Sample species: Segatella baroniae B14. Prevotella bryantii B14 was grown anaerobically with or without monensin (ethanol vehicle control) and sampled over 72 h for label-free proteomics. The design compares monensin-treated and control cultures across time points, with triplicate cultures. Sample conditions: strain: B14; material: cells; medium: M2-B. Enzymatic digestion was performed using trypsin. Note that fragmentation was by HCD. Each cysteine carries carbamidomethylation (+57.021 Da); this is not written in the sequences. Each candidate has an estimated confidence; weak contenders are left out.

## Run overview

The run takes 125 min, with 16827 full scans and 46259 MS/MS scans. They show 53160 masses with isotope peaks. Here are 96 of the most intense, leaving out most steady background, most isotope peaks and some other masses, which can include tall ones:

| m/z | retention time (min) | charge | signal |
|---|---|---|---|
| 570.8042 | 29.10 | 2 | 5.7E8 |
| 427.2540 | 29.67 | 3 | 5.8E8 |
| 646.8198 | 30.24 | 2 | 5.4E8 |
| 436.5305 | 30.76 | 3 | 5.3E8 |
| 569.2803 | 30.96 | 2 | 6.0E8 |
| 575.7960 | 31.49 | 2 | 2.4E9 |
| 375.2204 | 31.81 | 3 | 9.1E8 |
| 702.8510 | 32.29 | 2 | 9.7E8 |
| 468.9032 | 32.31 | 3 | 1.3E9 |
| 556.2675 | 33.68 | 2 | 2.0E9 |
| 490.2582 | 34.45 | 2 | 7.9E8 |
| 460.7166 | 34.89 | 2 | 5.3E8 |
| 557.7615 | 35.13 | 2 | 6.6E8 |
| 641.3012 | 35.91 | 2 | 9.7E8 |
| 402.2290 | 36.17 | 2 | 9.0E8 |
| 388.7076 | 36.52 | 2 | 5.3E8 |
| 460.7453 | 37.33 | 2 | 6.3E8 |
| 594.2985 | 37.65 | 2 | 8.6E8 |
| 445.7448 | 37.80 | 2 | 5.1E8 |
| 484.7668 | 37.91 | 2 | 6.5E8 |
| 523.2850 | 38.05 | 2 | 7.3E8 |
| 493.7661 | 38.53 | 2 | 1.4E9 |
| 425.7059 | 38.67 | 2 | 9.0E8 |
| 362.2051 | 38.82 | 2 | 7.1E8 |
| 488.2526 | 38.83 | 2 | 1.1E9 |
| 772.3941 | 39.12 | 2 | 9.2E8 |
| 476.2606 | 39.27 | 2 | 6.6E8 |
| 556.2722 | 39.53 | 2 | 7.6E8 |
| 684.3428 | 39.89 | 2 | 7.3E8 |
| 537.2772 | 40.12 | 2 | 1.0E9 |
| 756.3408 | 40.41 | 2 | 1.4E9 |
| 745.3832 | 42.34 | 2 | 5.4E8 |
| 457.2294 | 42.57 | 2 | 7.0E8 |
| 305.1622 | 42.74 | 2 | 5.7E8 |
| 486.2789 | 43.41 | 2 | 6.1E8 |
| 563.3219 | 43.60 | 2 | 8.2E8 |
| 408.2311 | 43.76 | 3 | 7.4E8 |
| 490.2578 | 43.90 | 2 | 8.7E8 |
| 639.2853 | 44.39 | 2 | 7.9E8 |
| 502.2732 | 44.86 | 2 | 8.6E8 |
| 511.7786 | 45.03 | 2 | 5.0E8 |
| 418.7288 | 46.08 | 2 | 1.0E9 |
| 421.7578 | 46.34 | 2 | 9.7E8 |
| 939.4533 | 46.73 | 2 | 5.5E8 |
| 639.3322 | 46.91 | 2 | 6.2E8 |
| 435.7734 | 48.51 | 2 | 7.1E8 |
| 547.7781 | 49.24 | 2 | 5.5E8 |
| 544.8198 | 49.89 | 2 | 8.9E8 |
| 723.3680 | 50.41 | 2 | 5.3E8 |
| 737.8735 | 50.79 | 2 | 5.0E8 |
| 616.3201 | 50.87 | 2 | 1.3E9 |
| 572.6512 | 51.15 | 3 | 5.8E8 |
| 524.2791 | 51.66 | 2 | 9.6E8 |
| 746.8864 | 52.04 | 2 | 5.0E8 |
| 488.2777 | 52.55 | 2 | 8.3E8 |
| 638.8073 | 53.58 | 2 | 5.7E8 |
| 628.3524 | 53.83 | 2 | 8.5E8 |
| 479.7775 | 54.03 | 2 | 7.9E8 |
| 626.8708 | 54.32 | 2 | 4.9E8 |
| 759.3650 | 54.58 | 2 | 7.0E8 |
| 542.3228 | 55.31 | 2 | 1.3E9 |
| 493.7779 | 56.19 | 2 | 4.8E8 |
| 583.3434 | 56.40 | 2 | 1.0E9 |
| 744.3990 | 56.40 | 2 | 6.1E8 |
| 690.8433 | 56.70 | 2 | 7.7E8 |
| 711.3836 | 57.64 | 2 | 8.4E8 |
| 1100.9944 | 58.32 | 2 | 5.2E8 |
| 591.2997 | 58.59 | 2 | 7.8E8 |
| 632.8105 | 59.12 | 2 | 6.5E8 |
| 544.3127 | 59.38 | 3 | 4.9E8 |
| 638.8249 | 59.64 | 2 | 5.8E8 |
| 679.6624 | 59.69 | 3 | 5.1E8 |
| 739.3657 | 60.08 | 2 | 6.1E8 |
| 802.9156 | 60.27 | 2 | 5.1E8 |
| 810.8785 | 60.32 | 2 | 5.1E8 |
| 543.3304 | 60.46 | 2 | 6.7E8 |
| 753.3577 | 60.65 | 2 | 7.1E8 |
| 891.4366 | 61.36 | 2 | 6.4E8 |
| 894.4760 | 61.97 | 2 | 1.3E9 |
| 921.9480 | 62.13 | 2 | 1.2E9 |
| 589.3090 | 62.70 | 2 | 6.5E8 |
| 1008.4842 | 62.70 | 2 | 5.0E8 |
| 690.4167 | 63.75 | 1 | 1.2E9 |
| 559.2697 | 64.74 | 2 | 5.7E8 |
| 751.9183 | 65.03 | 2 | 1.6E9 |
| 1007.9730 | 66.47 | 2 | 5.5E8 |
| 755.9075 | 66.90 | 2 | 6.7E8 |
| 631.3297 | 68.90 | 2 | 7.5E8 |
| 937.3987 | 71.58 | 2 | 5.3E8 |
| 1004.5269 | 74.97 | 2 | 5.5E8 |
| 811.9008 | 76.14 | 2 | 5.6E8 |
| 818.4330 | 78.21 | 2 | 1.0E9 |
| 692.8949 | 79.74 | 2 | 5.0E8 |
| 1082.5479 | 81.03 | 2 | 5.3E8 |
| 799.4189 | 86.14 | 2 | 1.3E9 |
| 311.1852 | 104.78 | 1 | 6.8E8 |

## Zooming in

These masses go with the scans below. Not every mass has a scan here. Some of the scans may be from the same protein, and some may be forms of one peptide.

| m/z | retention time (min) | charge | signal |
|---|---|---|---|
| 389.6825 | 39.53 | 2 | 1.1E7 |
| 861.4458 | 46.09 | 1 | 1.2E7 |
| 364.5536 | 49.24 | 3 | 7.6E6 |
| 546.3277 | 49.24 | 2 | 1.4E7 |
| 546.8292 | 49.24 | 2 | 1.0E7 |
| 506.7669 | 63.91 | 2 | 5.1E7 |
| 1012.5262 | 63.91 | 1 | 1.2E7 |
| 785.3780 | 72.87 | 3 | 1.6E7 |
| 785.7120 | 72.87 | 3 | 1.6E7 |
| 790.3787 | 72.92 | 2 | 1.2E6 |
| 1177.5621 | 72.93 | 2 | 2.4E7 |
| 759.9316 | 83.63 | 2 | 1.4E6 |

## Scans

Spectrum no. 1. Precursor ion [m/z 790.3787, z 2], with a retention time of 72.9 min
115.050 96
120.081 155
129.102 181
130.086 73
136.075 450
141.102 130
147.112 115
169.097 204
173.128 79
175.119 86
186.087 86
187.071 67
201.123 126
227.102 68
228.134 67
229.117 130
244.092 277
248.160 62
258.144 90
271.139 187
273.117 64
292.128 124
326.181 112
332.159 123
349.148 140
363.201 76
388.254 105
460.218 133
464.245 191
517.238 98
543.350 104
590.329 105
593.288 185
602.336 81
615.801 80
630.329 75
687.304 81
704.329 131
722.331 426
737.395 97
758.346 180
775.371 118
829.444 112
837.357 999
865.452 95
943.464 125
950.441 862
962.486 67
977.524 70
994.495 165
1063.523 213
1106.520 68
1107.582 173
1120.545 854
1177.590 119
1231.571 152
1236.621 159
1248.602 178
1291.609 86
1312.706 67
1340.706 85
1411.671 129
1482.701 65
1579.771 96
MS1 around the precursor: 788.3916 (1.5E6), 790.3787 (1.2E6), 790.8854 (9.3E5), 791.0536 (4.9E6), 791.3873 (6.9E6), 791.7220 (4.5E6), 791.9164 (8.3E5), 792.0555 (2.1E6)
Annotated peaks: [(136.08, "Y immonium"), (141.10, "a2+"), (169.10, "b2+"), (175.12, "y1+"), (186.09, "internal-QG"), (201.12, "internal-ID-CO"), (229.12, "internal-ID"), (292.13, "internal-YQ"), (332.16, "b3+"), (349.15, "internal-YQG"), (363.20, "y3+"), (460.22, "b4+"), (464.25, "y4+"), (517.24, "b5+"), (593.29, "y5+"), (615.80, "y11-H2O++"), (630.33, "b6+"), (722.33, "y6+"), (837.36, "y7+"), (950.44, "y8+"), (1063.52, "y9+"), (1120.55, "y10+"), (1231.57, "y11-NH3+"), (1248.60, "y11+"), (1411.67, "y12+"), (1482.70, "y13+")]
Possible peptides: {"PAYQGLIDEETSTR": "99%"}

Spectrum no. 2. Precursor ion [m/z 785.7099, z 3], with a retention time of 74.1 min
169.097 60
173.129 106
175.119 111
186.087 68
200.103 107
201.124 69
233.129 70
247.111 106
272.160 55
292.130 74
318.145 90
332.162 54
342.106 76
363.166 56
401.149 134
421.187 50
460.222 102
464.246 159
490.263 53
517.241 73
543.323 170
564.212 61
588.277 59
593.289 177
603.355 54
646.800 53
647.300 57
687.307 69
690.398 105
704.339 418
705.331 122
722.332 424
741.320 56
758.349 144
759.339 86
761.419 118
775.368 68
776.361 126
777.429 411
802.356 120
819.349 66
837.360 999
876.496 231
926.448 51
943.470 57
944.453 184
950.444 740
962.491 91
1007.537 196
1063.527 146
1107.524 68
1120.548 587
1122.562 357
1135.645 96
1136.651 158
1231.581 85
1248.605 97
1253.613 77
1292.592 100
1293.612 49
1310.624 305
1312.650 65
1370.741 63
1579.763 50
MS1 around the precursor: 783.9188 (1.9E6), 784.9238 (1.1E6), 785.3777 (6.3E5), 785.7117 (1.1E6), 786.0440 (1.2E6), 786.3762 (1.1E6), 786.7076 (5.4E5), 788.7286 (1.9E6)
Relative to scan 1, this peptide measures about 775.37 Da heavier. The peaks in common include that scan's y4+, y5+, y6+, y7+, y8+, y9+, y10+ and y11+. Moved by the same mass: scan 1's b2+ to 944.45 (b10+ here), b5+ to 1292.59 (b13+ here).
Annotated peaks: [(169.10, "internal-AP"), (175.12, "y1+"), (186.09, "b2+"), (292.13, "internal-YQ"), (332.16, "internal-PAY"), (363.17, "internal-AYQ"), (460.22, "internal-PAYQ"), (464.25, "y4+"), (517.24, "internal-PAYQG"), (593.29, "y5+"), (687.31, "b7-H2O+"), (722.33, "y6+"), (758.35, "b8-H2O+"), (759.34, "b8-NH3+"), (776.36, "b8+"), (819.35, "y7-H2O+"), (837.36, "y7+"), (944.45, "b10+"), (950.44, "y8+"), (1063.53, "y9+"), (1120.55, "y10+"), (1231.58, "y11-NH3+"), (1248.61, "y11+"), (1292.59, "b13+"), (1579.76, "y14+")]
Possible peptides: {"ANSGIN[+0.9840]FAPAYQGLIDEETSTR": "80%", "AN[+0.9840]SGINFAPAYQGLIDEETSTR": "10%"}

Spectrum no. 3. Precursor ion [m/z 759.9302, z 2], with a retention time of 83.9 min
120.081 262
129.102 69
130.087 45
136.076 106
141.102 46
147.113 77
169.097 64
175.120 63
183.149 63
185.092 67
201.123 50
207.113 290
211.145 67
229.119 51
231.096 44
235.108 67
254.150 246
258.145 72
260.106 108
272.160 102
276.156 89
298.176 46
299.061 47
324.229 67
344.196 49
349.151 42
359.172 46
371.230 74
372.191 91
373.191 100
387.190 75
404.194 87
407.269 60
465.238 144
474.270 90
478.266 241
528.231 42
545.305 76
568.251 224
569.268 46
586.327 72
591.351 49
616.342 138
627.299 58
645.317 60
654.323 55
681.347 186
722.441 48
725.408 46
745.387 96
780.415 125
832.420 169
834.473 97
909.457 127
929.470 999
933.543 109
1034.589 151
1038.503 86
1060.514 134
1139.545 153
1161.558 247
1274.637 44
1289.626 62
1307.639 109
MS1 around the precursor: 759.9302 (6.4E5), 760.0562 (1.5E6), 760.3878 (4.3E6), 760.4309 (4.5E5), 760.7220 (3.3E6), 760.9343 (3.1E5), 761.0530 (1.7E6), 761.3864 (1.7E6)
Annotated peaks: [(120.08, "F immonium"), (129.10, "y1-H2O+"), (130.09, "y1-NH3+"), (147.11, "y1+"), (207.11, "b2-H2O+"), (298.18, "internal-LPS"), (344.20, "a3+"), (372.19, "b3+"), (478.27, "y4+"), (586.33, "b5+"), (591.35, "y5+"), (834.47, "y7+"), (933.54, "y8+"), (1034.59, "y9+")]
Possible peptides: {"[-17.0265]-QLFLTVDKLPSFK": "99%"}
Looks chimeric with: SFGGMPILTTITMPSEAAGIER (3+), giving y1+ 175.12, b2+ 235.11, b4+ 349.15, y4+ 474.27, y5+ 545.31, y6+ 616.34, y7+ 745.39, y8+ 832.42, y9+ 929.47, y10+ 1060.51, y11+ 1161.56, y12+ 1274.64

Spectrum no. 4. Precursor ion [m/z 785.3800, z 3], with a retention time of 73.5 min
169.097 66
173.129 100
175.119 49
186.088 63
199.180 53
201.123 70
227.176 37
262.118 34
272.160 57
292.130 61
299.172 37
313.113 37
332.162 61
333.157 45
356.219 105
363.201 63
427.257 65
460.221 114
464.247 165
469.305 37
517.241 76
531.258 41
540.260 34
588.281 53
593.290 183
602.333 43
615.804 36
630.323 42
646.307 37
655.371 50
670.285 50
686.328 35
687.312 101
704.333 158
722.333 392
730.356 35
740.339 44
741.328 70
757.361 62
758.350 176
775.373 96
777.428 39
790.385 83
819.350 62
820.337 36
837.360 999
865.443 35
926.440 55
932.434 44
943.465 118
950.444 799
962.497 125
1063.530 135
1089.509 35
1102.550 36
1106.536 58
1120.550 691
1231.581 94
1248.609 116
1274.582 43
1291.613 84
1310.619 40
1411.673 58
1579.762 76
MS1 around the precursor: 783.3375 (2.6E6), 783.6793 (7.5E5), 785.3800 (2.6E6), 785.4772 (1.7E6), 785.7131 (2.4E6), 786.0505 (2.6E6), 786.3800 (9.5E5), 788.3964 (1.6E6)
Compared with scan 1, the neutral mass is about 774.38 Da heavier. Recurring here: that scan's y5+, y6+, y7+, y8+, y9+, y10+, y11+ and y12+. Shifted by that mass: that scan's b2+ to 943.47 (b10+ here), b3+ to 1106.54 (b11+ here), b5+ to 1291.61 (b13+ here).
Annotated peaks: [(169.10, "internal-AP"), (175.12, "y1+"), (186.09, "b2+"), (199.18, "internal-LI-CO"), (227.18, "internal-LI"), (262.12, "internal-NF"), (292.13, "internal-YQ"), (299.17, "internal-QGL"), (313.11, "b4-NH3+"), (332.16, "internal-PAY"), (333.16, "internal-NFA"), (363.20, "y3+"), (460.22, "internal-PAYQ"), (464.25, "y4+"), (517.24, "internal-PAYQG"), (593.29, "y5+"), (615.80, "y11-H2O++"), (630.32, "internal-PAYQGL"), (686.33, "b7-H2O+"), (687.31, "b7-NH3+"), (704.33, "b7+"), (722.33, "y6+"), (757.36, "b8-H2O+"), (758.35, "b8-NH3+"), (775.37, "b8+"), (790.39, "y14++"), (819.35, "y7-H2O+"), (820.34, "y7-NH3+"), (837.36, "y7+"), (926.44, "b10-NH3+"), (932.43, "y8-H2O+"), (943.47, "b10+"), (950.44, "y8+"), (1063.53, "y9+"), (1089.51, "b11-NH3+"), (1106.54, "b11+"), (1120.55, "y10+"), (1231.58, "y11-NH3+"), (1248.61, "y11+"), (1274.58, "b13-NH3+"), (1291.61, "b13+"), (1411.67, "y12+"), (1579.76, "y14+")]
Possible peptides: {"ANSGINFAPAYQGLIDEETSTR": "99%"}

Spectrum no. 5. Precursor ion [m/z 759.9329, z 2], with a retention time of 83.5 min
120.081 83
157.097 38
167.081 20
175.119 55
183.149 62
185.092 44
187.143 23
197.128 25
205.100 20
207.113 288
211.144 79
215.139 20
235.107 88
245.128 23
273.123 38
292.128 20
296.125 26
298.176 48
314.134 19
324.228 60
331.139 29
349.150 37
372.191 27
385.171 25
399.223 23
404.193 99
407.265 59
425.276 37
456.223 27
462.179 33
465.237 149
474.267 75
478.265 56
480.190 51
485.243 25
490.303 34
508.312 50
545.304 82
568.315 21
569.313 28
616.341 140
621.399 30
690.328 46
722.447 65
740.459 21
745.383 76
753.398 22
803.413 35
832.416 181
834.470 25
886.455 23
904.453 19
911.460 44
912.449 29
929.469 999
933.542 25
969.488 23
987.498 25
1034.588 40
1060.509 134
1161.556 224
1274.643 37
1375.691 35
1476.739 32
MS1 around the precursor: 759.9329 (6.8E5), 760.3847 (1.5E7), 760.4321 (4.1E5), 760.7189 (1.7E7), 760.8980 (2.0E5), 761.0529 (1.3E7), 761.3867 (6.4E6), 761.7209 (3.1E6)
The same precursor as scan 3 and at about the same time. The peaks in common include scan 3's b3+, y4+, y7+, y8+ and y9+.
Annotated peaks: [(120.08, "F immonium"), (197.13, "a2+"), (207.11, "b2-H2O+"), (372.19, "b3+"), (478.27, "y4+"), (568.32, "b5-H2O+"), (834.47, "y7+"), (933.54, "y8+"), (1034.59, "y9+")]
Possible peptides: {"[-17.0265]-QLFLTVDKLPSFK": "90%"}
Looks chimeric with: SFGGMPILTTITMPSEAAGIER (3+), giving y1+ 175.12, b2+ 235.11, b3+ 292.13, b4+ 349.15, y4+ 474.27, b5+ 480.19, y5+ 545.30, y6+ 616.34, b7+ 690.33, y7+ 745.38, b8+ 803.41, y8+ 832.42, b9+ 904.45, y9+ 929.47, y10+ 1060.51, y11+ 1161.56, y12+ 1274.64, y13+ 1375.69, y14+ 1476.74

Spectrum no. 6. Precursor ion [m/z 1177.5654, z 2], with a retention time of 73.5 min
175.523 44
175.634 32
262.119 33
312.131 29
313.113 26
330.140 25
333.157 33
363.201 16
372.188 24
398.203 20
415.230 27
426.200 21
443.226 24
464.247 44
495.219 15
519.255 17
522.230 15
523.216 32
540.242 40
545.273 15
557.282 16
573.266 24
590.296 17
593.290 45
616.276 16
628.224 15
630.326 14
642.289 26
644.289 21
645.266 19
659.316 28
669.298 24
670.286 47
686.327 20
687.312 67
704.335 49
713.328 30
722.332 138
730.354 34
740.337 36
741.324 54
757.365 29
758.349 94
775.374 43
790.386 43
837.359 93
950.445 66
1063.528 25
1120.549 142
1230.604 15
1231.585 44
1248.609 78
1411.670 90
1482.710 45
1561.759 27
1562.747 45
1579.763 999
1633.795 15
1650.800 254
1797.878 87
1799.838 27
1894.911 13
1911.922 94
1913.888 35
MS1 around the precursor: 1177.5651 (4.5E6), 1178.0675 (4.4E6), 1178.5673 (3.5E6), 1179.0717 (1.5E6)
The same neutral mass as scan 4, in a different charge state and at about the same time. Shared peaks include scan 4's y7+, y8+, y9+, y10+, y11+, y12+, y14+ and y14++.
Annotated peaks: [(262.12, "internal-NF"), (312.13, "b4-H2O+"), (313.11, "b4-NH3+"), (330.14, "b4+"), (333.16, "internal-NFA"), (363.20, "y3+"), (372.19, "internal-NSGI"), (415.23, "a5+"), (426.20, "b5-NH3+"), (443.23, "b5+"), (464.25, "y4+"), (540.24, "b6-NH3+"), (593.29, "y5+"), (630.33, "internal-PAYQGL"), (686.33, "b7-H2O+"), (687.31, "b7-NH3+"), (704.34, "b7+"), (722.33, "y6+"), (757.37, "b8-H2O+"), (758.35, "b8-NH3+"), (775.37, "b8+"), (790.39, "y14++"), (837.36, "y7+"), (950.45, "y8+"), (1063.53, "y9+"), (1120.55, "y10+"), (1230.60, "y11-H2O+"), (1231.59, "y11-NH3+"), (1248.61, "y11+"), (1411.67, "y12+"), (1482.71, "y13+"), (1561.76, "y14-H2O+"), (1562.75, "y14-NH3+"), (1579.76, "y14+"), (1650.80, "y15+"), (1797.88, "y16+"), (1911.92, "y17+")]
Possible peptides: {"ANSGINFAPAYQGLIDEETSTR": "99%"}

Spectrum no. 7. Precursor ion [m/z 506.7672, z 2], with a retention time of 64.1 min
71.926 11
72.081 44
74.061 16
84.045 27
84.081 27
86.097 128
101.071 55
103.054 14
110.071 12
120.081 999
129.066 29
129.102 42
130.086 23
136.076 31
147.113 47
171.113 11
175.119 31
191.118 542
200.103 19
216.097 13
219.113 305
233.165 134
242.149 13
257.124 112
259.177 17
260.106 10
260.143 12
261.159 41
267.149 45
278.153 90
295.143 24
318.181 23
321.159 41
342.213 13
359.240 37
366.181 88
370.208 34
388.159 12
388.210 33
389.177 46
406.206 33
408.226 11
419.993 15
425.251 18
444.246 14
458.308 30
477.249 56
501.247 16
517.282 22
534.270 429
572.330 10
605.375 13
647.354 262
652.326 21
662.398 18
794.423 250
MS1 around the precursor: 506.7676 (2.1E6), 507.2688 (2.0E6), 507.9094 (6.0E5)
Annotated peaks: [(84.05, "Q-NH3 immonium"), (84.08, "K-NH3 immonium"), (86.10, "L/I immonium"), (101.07, "Q immonium"), (120.08, "F immonium"), (129.07, "internal-GA"), (129.10, "y1-H2O+"), (130.09, "y1-NH3+"), (147.11, "y1+"), (171.11, "internal-LG"), (191.12, "a2+"), (200.10, "internal-AQ"), (219.11, "b2+"), (233.17, "internal-FL-CO"), (242.15, "internal-LGA"), (257.12, "internal-GAQ"), (260.11, "internal-QM"), (260.14, "y2-H2O+"), (261.16, "internal-FL"), (267.15, "internal-FF-CO"), (278.15, "y2+"), (295.14, "internal-FF"), (318.18, "internal-FLG"), (366.18, "b3+"), (370.21, "internal-LGAQ"), (408.23, "internal-FFL"), (477.25, "y4+"), (534.27, "y5+"), (647.35, "y6+"), (794.42, "y7+")]
Possible peptides: {"AFFLGAQMK": "99%"}

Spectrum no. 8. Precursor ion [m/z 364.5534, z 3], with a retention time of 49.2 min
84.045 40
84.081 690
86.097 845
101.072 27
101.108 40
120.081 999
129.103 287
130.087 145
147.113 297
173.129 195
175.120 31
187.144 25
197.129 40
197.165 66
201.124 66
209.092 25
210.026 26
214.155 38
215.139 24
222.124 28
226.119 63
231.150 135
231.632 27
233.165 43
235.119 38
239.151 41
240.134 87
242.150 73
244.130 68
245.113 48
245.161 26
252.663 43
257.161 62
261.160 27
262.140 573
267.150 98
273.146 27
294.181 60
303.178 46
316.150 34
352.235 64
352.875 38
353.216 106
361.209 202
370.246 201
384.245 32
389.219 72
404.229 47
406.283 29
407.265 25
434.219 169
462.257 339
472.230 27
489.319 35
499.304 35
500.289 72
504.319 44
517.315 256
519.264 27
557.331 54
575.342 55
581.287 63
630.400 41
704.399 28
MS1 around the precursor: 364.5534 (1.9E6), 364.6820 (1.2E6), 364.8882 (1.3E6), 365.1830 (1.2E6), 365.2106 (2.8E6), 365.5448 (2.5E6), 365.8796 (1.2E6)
Annotated peaks: [(84.05, "Q-NH3 immonium"), (84.08, "K-NH3 immonium"), (86.10, "L/I immonium"), (101.07, "Q immonium"), (101.11, "a1+"), (120.08, "F immonium"), (129.10, "y1-H2O+"), (130.09, "y1-NH3+"), (147.11, "y1+"), (173.13, "internal-TV-CO"), (187.14, "internal-LT-CO"), (197.13, "internal-LT-H2O"), (201.12, "internal-TV"), (214.16, "internal-QL-CO"), (215.14, "internal-LT"), (231.63, "y4++"), (233.17, "internal-LF-CO"), (239.15, "b2-H2O+"), (240.13, "b2-NH3+"), (242.15, "internal-QL"), (244.13, "y2-H2O+"), (245.11, "y2-NH3+"), (257.16, "b2+"), (261.16, "internal-LF"), (262.14, "y2+"), (316.15, "internal-TVD"), (352.24, "b3-H2O+"), (353.22, "b3-NH3+"), (361.21, "y3+"), (370.25, "b3+"), (389.22, "internal-QLF"), (462.26, "y4+"), (489.32, "a4+"), (499.30, "b4-H2O+"), (500.29, "b4-NH3+"), (517.32, "b4+"), (557.33, "y5-H2O+"), (575.34, "y5+"), (630.40, "b5+"), (704.40, "y6-H2O+")]
Possible peptides: {"KQLFLTVDK": "99%"}

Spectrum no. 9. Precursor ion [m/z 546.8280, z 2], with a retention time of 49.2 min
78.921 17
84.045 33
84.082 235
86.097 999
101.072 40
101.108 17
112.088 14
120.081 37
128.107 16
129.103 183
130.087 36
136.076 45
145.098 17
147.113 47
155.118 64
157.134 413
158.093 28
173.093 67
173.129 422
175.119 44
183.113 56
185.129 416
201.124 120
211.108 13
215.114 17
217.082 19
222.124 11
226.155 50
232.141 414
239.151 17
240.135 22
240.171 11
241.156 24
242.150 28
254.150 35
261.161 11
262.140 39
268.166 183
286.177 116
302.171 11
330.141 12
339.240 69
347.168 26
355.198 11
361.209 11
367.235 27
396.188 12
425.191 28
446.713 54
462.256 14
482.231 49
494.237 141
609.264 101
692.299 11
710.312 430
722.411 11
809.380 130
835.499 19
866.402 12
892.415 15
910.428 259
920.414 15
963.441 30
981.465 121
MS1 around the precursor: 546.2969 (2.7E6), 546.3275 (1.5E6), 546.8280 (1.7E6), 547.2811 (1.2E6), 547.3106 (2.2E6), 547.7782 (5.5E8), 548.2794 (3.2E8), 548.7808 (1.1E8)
Annotated peaks: [(84.05, "Q-NH3 immonium"), (84.08, "K-NH3 immonium"), (86.10, "L/I immonium"), (101.07, "Q immonium"), (101.11, "a1+"), (120.08, "F immonium"), (129.10, "y1-H2O+"), (130.09, "y1-NH3+"), (147.11, "y1+"), (239.15, "b2-H2O+"), (240.14, "b2-NH3+"), (262.14, "y2+"), (361.21, "y3+"), (462.26, "y4+"), (722.41, "y6+"), (835.50, "y7+")]
Possible peptides: {"KQLFLTVDK picked at isotope +1": "85%"}

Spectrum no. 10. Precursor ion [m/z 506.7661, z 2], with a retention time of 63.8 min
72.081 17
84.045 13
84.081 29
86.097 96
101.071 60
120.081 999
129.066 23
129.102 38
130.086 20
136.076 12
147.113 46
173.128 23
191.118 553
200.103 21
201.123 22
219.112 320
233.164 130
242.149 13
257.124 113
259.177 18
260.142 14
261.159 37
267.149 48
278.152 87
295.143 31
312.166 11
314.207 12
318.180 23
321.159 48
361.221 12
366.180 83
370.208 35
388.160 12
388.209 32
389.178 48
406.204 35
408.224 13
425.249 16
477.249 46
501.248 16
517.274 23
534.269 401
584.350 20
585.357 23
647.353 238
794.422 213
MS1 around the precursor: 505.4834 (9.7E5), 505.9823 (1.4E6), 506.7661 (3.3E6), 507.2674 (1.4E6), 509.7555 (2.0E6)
The same precursor as scan 7 and at about the same time. Recurring here: scan 7's b2+, b3+, y1+, y2+, y4+, y5+, y6+ and y7+.
Annotated peaks: [(84.05, "Q-NH3 immonium"), (84.08, "K-NH3 immonium"), (86.10, "L/I immonium"), (101.07, "Q immonium"), (120.08, "F immonium"), (129.07, "internal-GA"), (129.10, "y1-H2O+"), (130.09, "y1-NH3+"), (147.11, "y1+"), (191.12, "a2+"), (200.10, "internal-AQ"), (219.11, "b2+"), (233.16, "internal-FL-CO"), (242.15, "internal-LGA"), (257.12, "internal-GAQ"), (260.14, "y2-H2O+"), (261.16, "internal-FL"), (267.15, "internal-FF-CO"), (278.15, "y2+"), (295.14, "internal-FF"), (318.18, "internal-FLG"), (366.18, "b3+"), (370.21, "internal-LGAQ"), (477.25, "y4+"), (534.27, "y5+"), (647.35, "y6+"), (794.42, "y7+")]
Possible peptides: {"AFFLGAQMK": "99%"}

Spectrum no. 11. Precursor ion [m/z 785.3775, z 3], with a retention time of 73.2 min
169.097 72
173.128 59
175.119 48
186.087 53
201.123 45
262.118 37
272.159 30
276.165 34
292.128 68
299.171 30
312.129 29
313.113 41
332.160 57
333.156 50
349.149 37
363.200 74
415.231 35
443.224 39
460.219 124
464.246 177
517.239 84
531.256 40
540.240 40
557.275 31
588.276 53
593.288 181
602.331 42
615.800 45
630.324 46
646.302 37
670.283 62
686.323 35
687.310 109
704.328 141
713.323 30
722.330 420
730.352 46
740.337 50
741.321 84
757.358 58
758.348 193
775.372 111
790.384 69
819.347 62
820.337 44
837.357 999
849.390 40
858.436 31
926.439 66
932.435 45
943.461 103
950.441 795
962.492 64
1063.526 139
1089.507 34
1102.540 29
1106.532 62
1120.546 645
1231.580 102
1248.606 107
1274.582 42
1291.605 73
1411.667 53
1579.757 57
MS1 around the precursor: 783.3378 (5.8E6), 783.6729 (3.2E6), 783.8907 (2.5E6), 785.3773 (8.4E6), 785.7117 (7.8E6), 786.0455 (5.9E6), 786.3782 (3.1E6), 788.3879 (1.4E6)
The same neutral mass as scan 6, at another charge and at about the same time. The peaks in common include that scan's y7+, y8+, y9+, y10+, y11+, y12+, y14+ and y14++.
Annotated peaks: [(169.10, "internal-AP"), (175.12, "y1+"), (186.09, "b2+"), (262.12, "internal-NF"), (276.17, "y2+"), (292.13, "internal-YQ"), (299.17, "internal-QGL"), (312.13, "b4-H2O+"), (313.11, "b4-NH3+"), (332.16, "internal-PAY"), (333.16, "internal-NFA"), (349.15, "internal-YQG"), (363.20, "y3+"), (415.23, "a5+"), (443.22, "b5+"), (460.22, "internal-PAYQ"), (464.25, "y4+"), (517.24, "internal-PAYQG"), (540.24, "b6-NH3+"), (593.29, "y5+"), (615.80, "y11-H2O++"), (630.32, "internal-PAYQGL"), (686.32, "b7-H2O+"), (687.31, "b7-NH3+"), (704.33, "b7+"), (722.33, "y6+"), (757.36, "b8-H2O+"), (758.35, "b8-NH3+"), (775.37, "b8+"), (790.38, "y14++"), (819.35, "y7-H2O+"), (820.34, "y7-NH3+"), (837.36, "y7+"), (926.44, "b10-NH3+"), (932.44, "y8-H2O+"), (943.46, "b10+"), (950.44, "y8+"), (1063.53, "y9+"), (1089.51, "b11-NH3+"), (1102.54, "y10-H2O+"), (1106.53, "b11+"), (1120.55, "y10+"), (1231.58, "y11-NH3+"), (1248.61, "y11+"), (1274.58, "b13-NH3+"), (1291.61, "b13+"), (1411.67, "y12+"), (1579.76, "y14+")]
Possible peptides: {"ANSGINFAPAYQGLIDEETSTR": "99%"}

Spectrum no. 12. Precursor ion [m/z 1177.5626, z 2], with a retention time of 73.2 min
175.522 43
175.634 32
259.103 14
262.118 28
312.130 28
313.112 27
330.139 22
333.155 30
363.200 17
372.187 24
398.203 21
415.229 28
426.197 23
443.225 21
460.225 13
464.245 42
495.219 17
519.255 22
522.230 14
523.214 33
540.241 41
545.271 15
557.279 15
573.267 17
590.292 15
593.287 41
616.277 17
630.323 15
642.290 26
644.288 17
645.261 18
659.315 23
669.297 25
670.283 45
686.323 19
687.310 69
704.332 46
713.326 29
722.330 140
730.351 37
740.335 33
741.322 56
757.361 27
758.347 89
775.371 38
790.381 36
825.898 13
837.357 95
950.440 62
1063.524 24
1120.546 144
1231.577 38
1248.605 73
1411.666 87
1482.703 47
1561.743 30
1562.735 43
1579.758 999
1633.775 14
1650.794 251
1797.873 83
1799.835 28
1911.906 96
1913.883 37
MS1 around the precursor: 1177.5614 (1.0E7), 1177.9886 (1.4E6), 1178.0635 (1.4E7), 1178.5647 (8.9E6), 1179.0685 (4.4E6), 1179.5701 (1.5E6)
The same neutral mass as scan 11, in a different charge state and at about the same time. The peaks in common include that scan's y7+, y8+, y9+, y10+, y11+, y12+, y14+ and y14++.
Annotated peaks: [(259.10, "internal-NSG"), (262.12, "internal-NF"), (312.13, "b4-H2O+"), (313.11, "b4-NH3+"), (330.14, "b4+"), (333.16, "internal-NFA"), (363.20, "y3+"), (372.19, "internal-NSGI"), (415.23, "a5+"), (426.20, "b5-NH3+"), (443.23, "b5+"), (464.25, "y4+"), (540.24, "b6-NH3+"), (593.29, "y5+"), (630.32, "internal-PAYQGL"), (686.32, "b7-H2O+"), (687.31, "b7-NH3+"), (704.33, "b7+"), (722.33, "y6+"), (757.36, "b8-H2O+"), (758.35, "b8-NH3+"), (775.37, "b8+"), (790.38, "y14++"), (825.90, "y15++"), (837.36, "y7+"), (950.44, "y8+"), (1063.52, "y9+"), (1120.55, "y10+"), (1231.58, "y11-NH3+"), (1248.61, "y11+"), (1411.67, "y12+"), (1482.70, "y13+"), (1561.74, "y14-H2O+"), (1562.74, "y14-NH3+"), (1579.76, "y14+"), (1633.78, "y15-NH3+"), (1650.79, "y15+"), (1797.87, "y16+"), (1911.91, "y17+")]
Possible peptides: {"ANSGINFAPAYQGLIDEETSTR": "99%"}

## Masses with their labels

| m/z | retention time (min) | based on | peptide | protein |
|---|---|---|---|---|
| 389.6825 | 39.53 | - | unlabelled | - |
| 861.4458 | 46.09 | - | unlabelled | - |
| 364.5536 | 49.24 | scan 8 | KQLFLTVDK | Putative SusD/RagB family protein (D8DUB6) |
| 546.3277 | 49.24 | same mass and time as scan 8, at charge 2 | KQLFLTVDK | Putative SusD/RagB family protein (D8DUB6) |
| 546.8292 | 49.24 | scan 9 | KQLFLTVDK picked at isotope +1 | Putative SusD/RagB family protein (D8DUB6) |
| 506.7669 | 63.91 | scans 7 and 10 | AFFLGAQMK | Putative SusD/RagB family protein (D8DUB6) |
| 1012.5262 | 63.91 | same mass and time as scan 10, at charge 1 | AFFLGAQMK | Putative SusD/RagB family protein (D8DUB6) |
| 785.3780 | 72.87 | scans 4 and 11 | ANSGINFAPAYQGLIDEETSTR | Putative SusD/RagB family protein (D8DUB6) |
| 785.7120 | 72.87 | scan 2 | ANSGIN[+0.9840]FAPAYQGLIDEETSTR (site uncertain) | Putative SusD/RagB family protein (D8DUB6) |
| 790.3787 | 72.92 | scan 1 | PAYQGLIDEETSTR | Putative SusD/RagB family protein (D8DUB6) |
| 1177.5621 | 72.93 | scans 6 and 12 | ANSGINFAPAYQGLIDEETSTR | Putative SusD/RagB family protein (D8DUB6) |
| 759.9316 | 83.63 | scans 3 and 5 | [-17.0265]-QLFLTVDKLPSFK | Putative SusD/RagB family protein (D8DUB6) |

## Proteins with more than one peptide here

- Scans 1, 2, 3, 4, 5, 6, 7, 8, 9, 10, 11 and 12: 5 peptides of Putative SusD/RagB family protein (PBR_2392, D8DUB6, Segatella baroniae). These scans cover residues 317-330 and 368-398 of its 538 residues.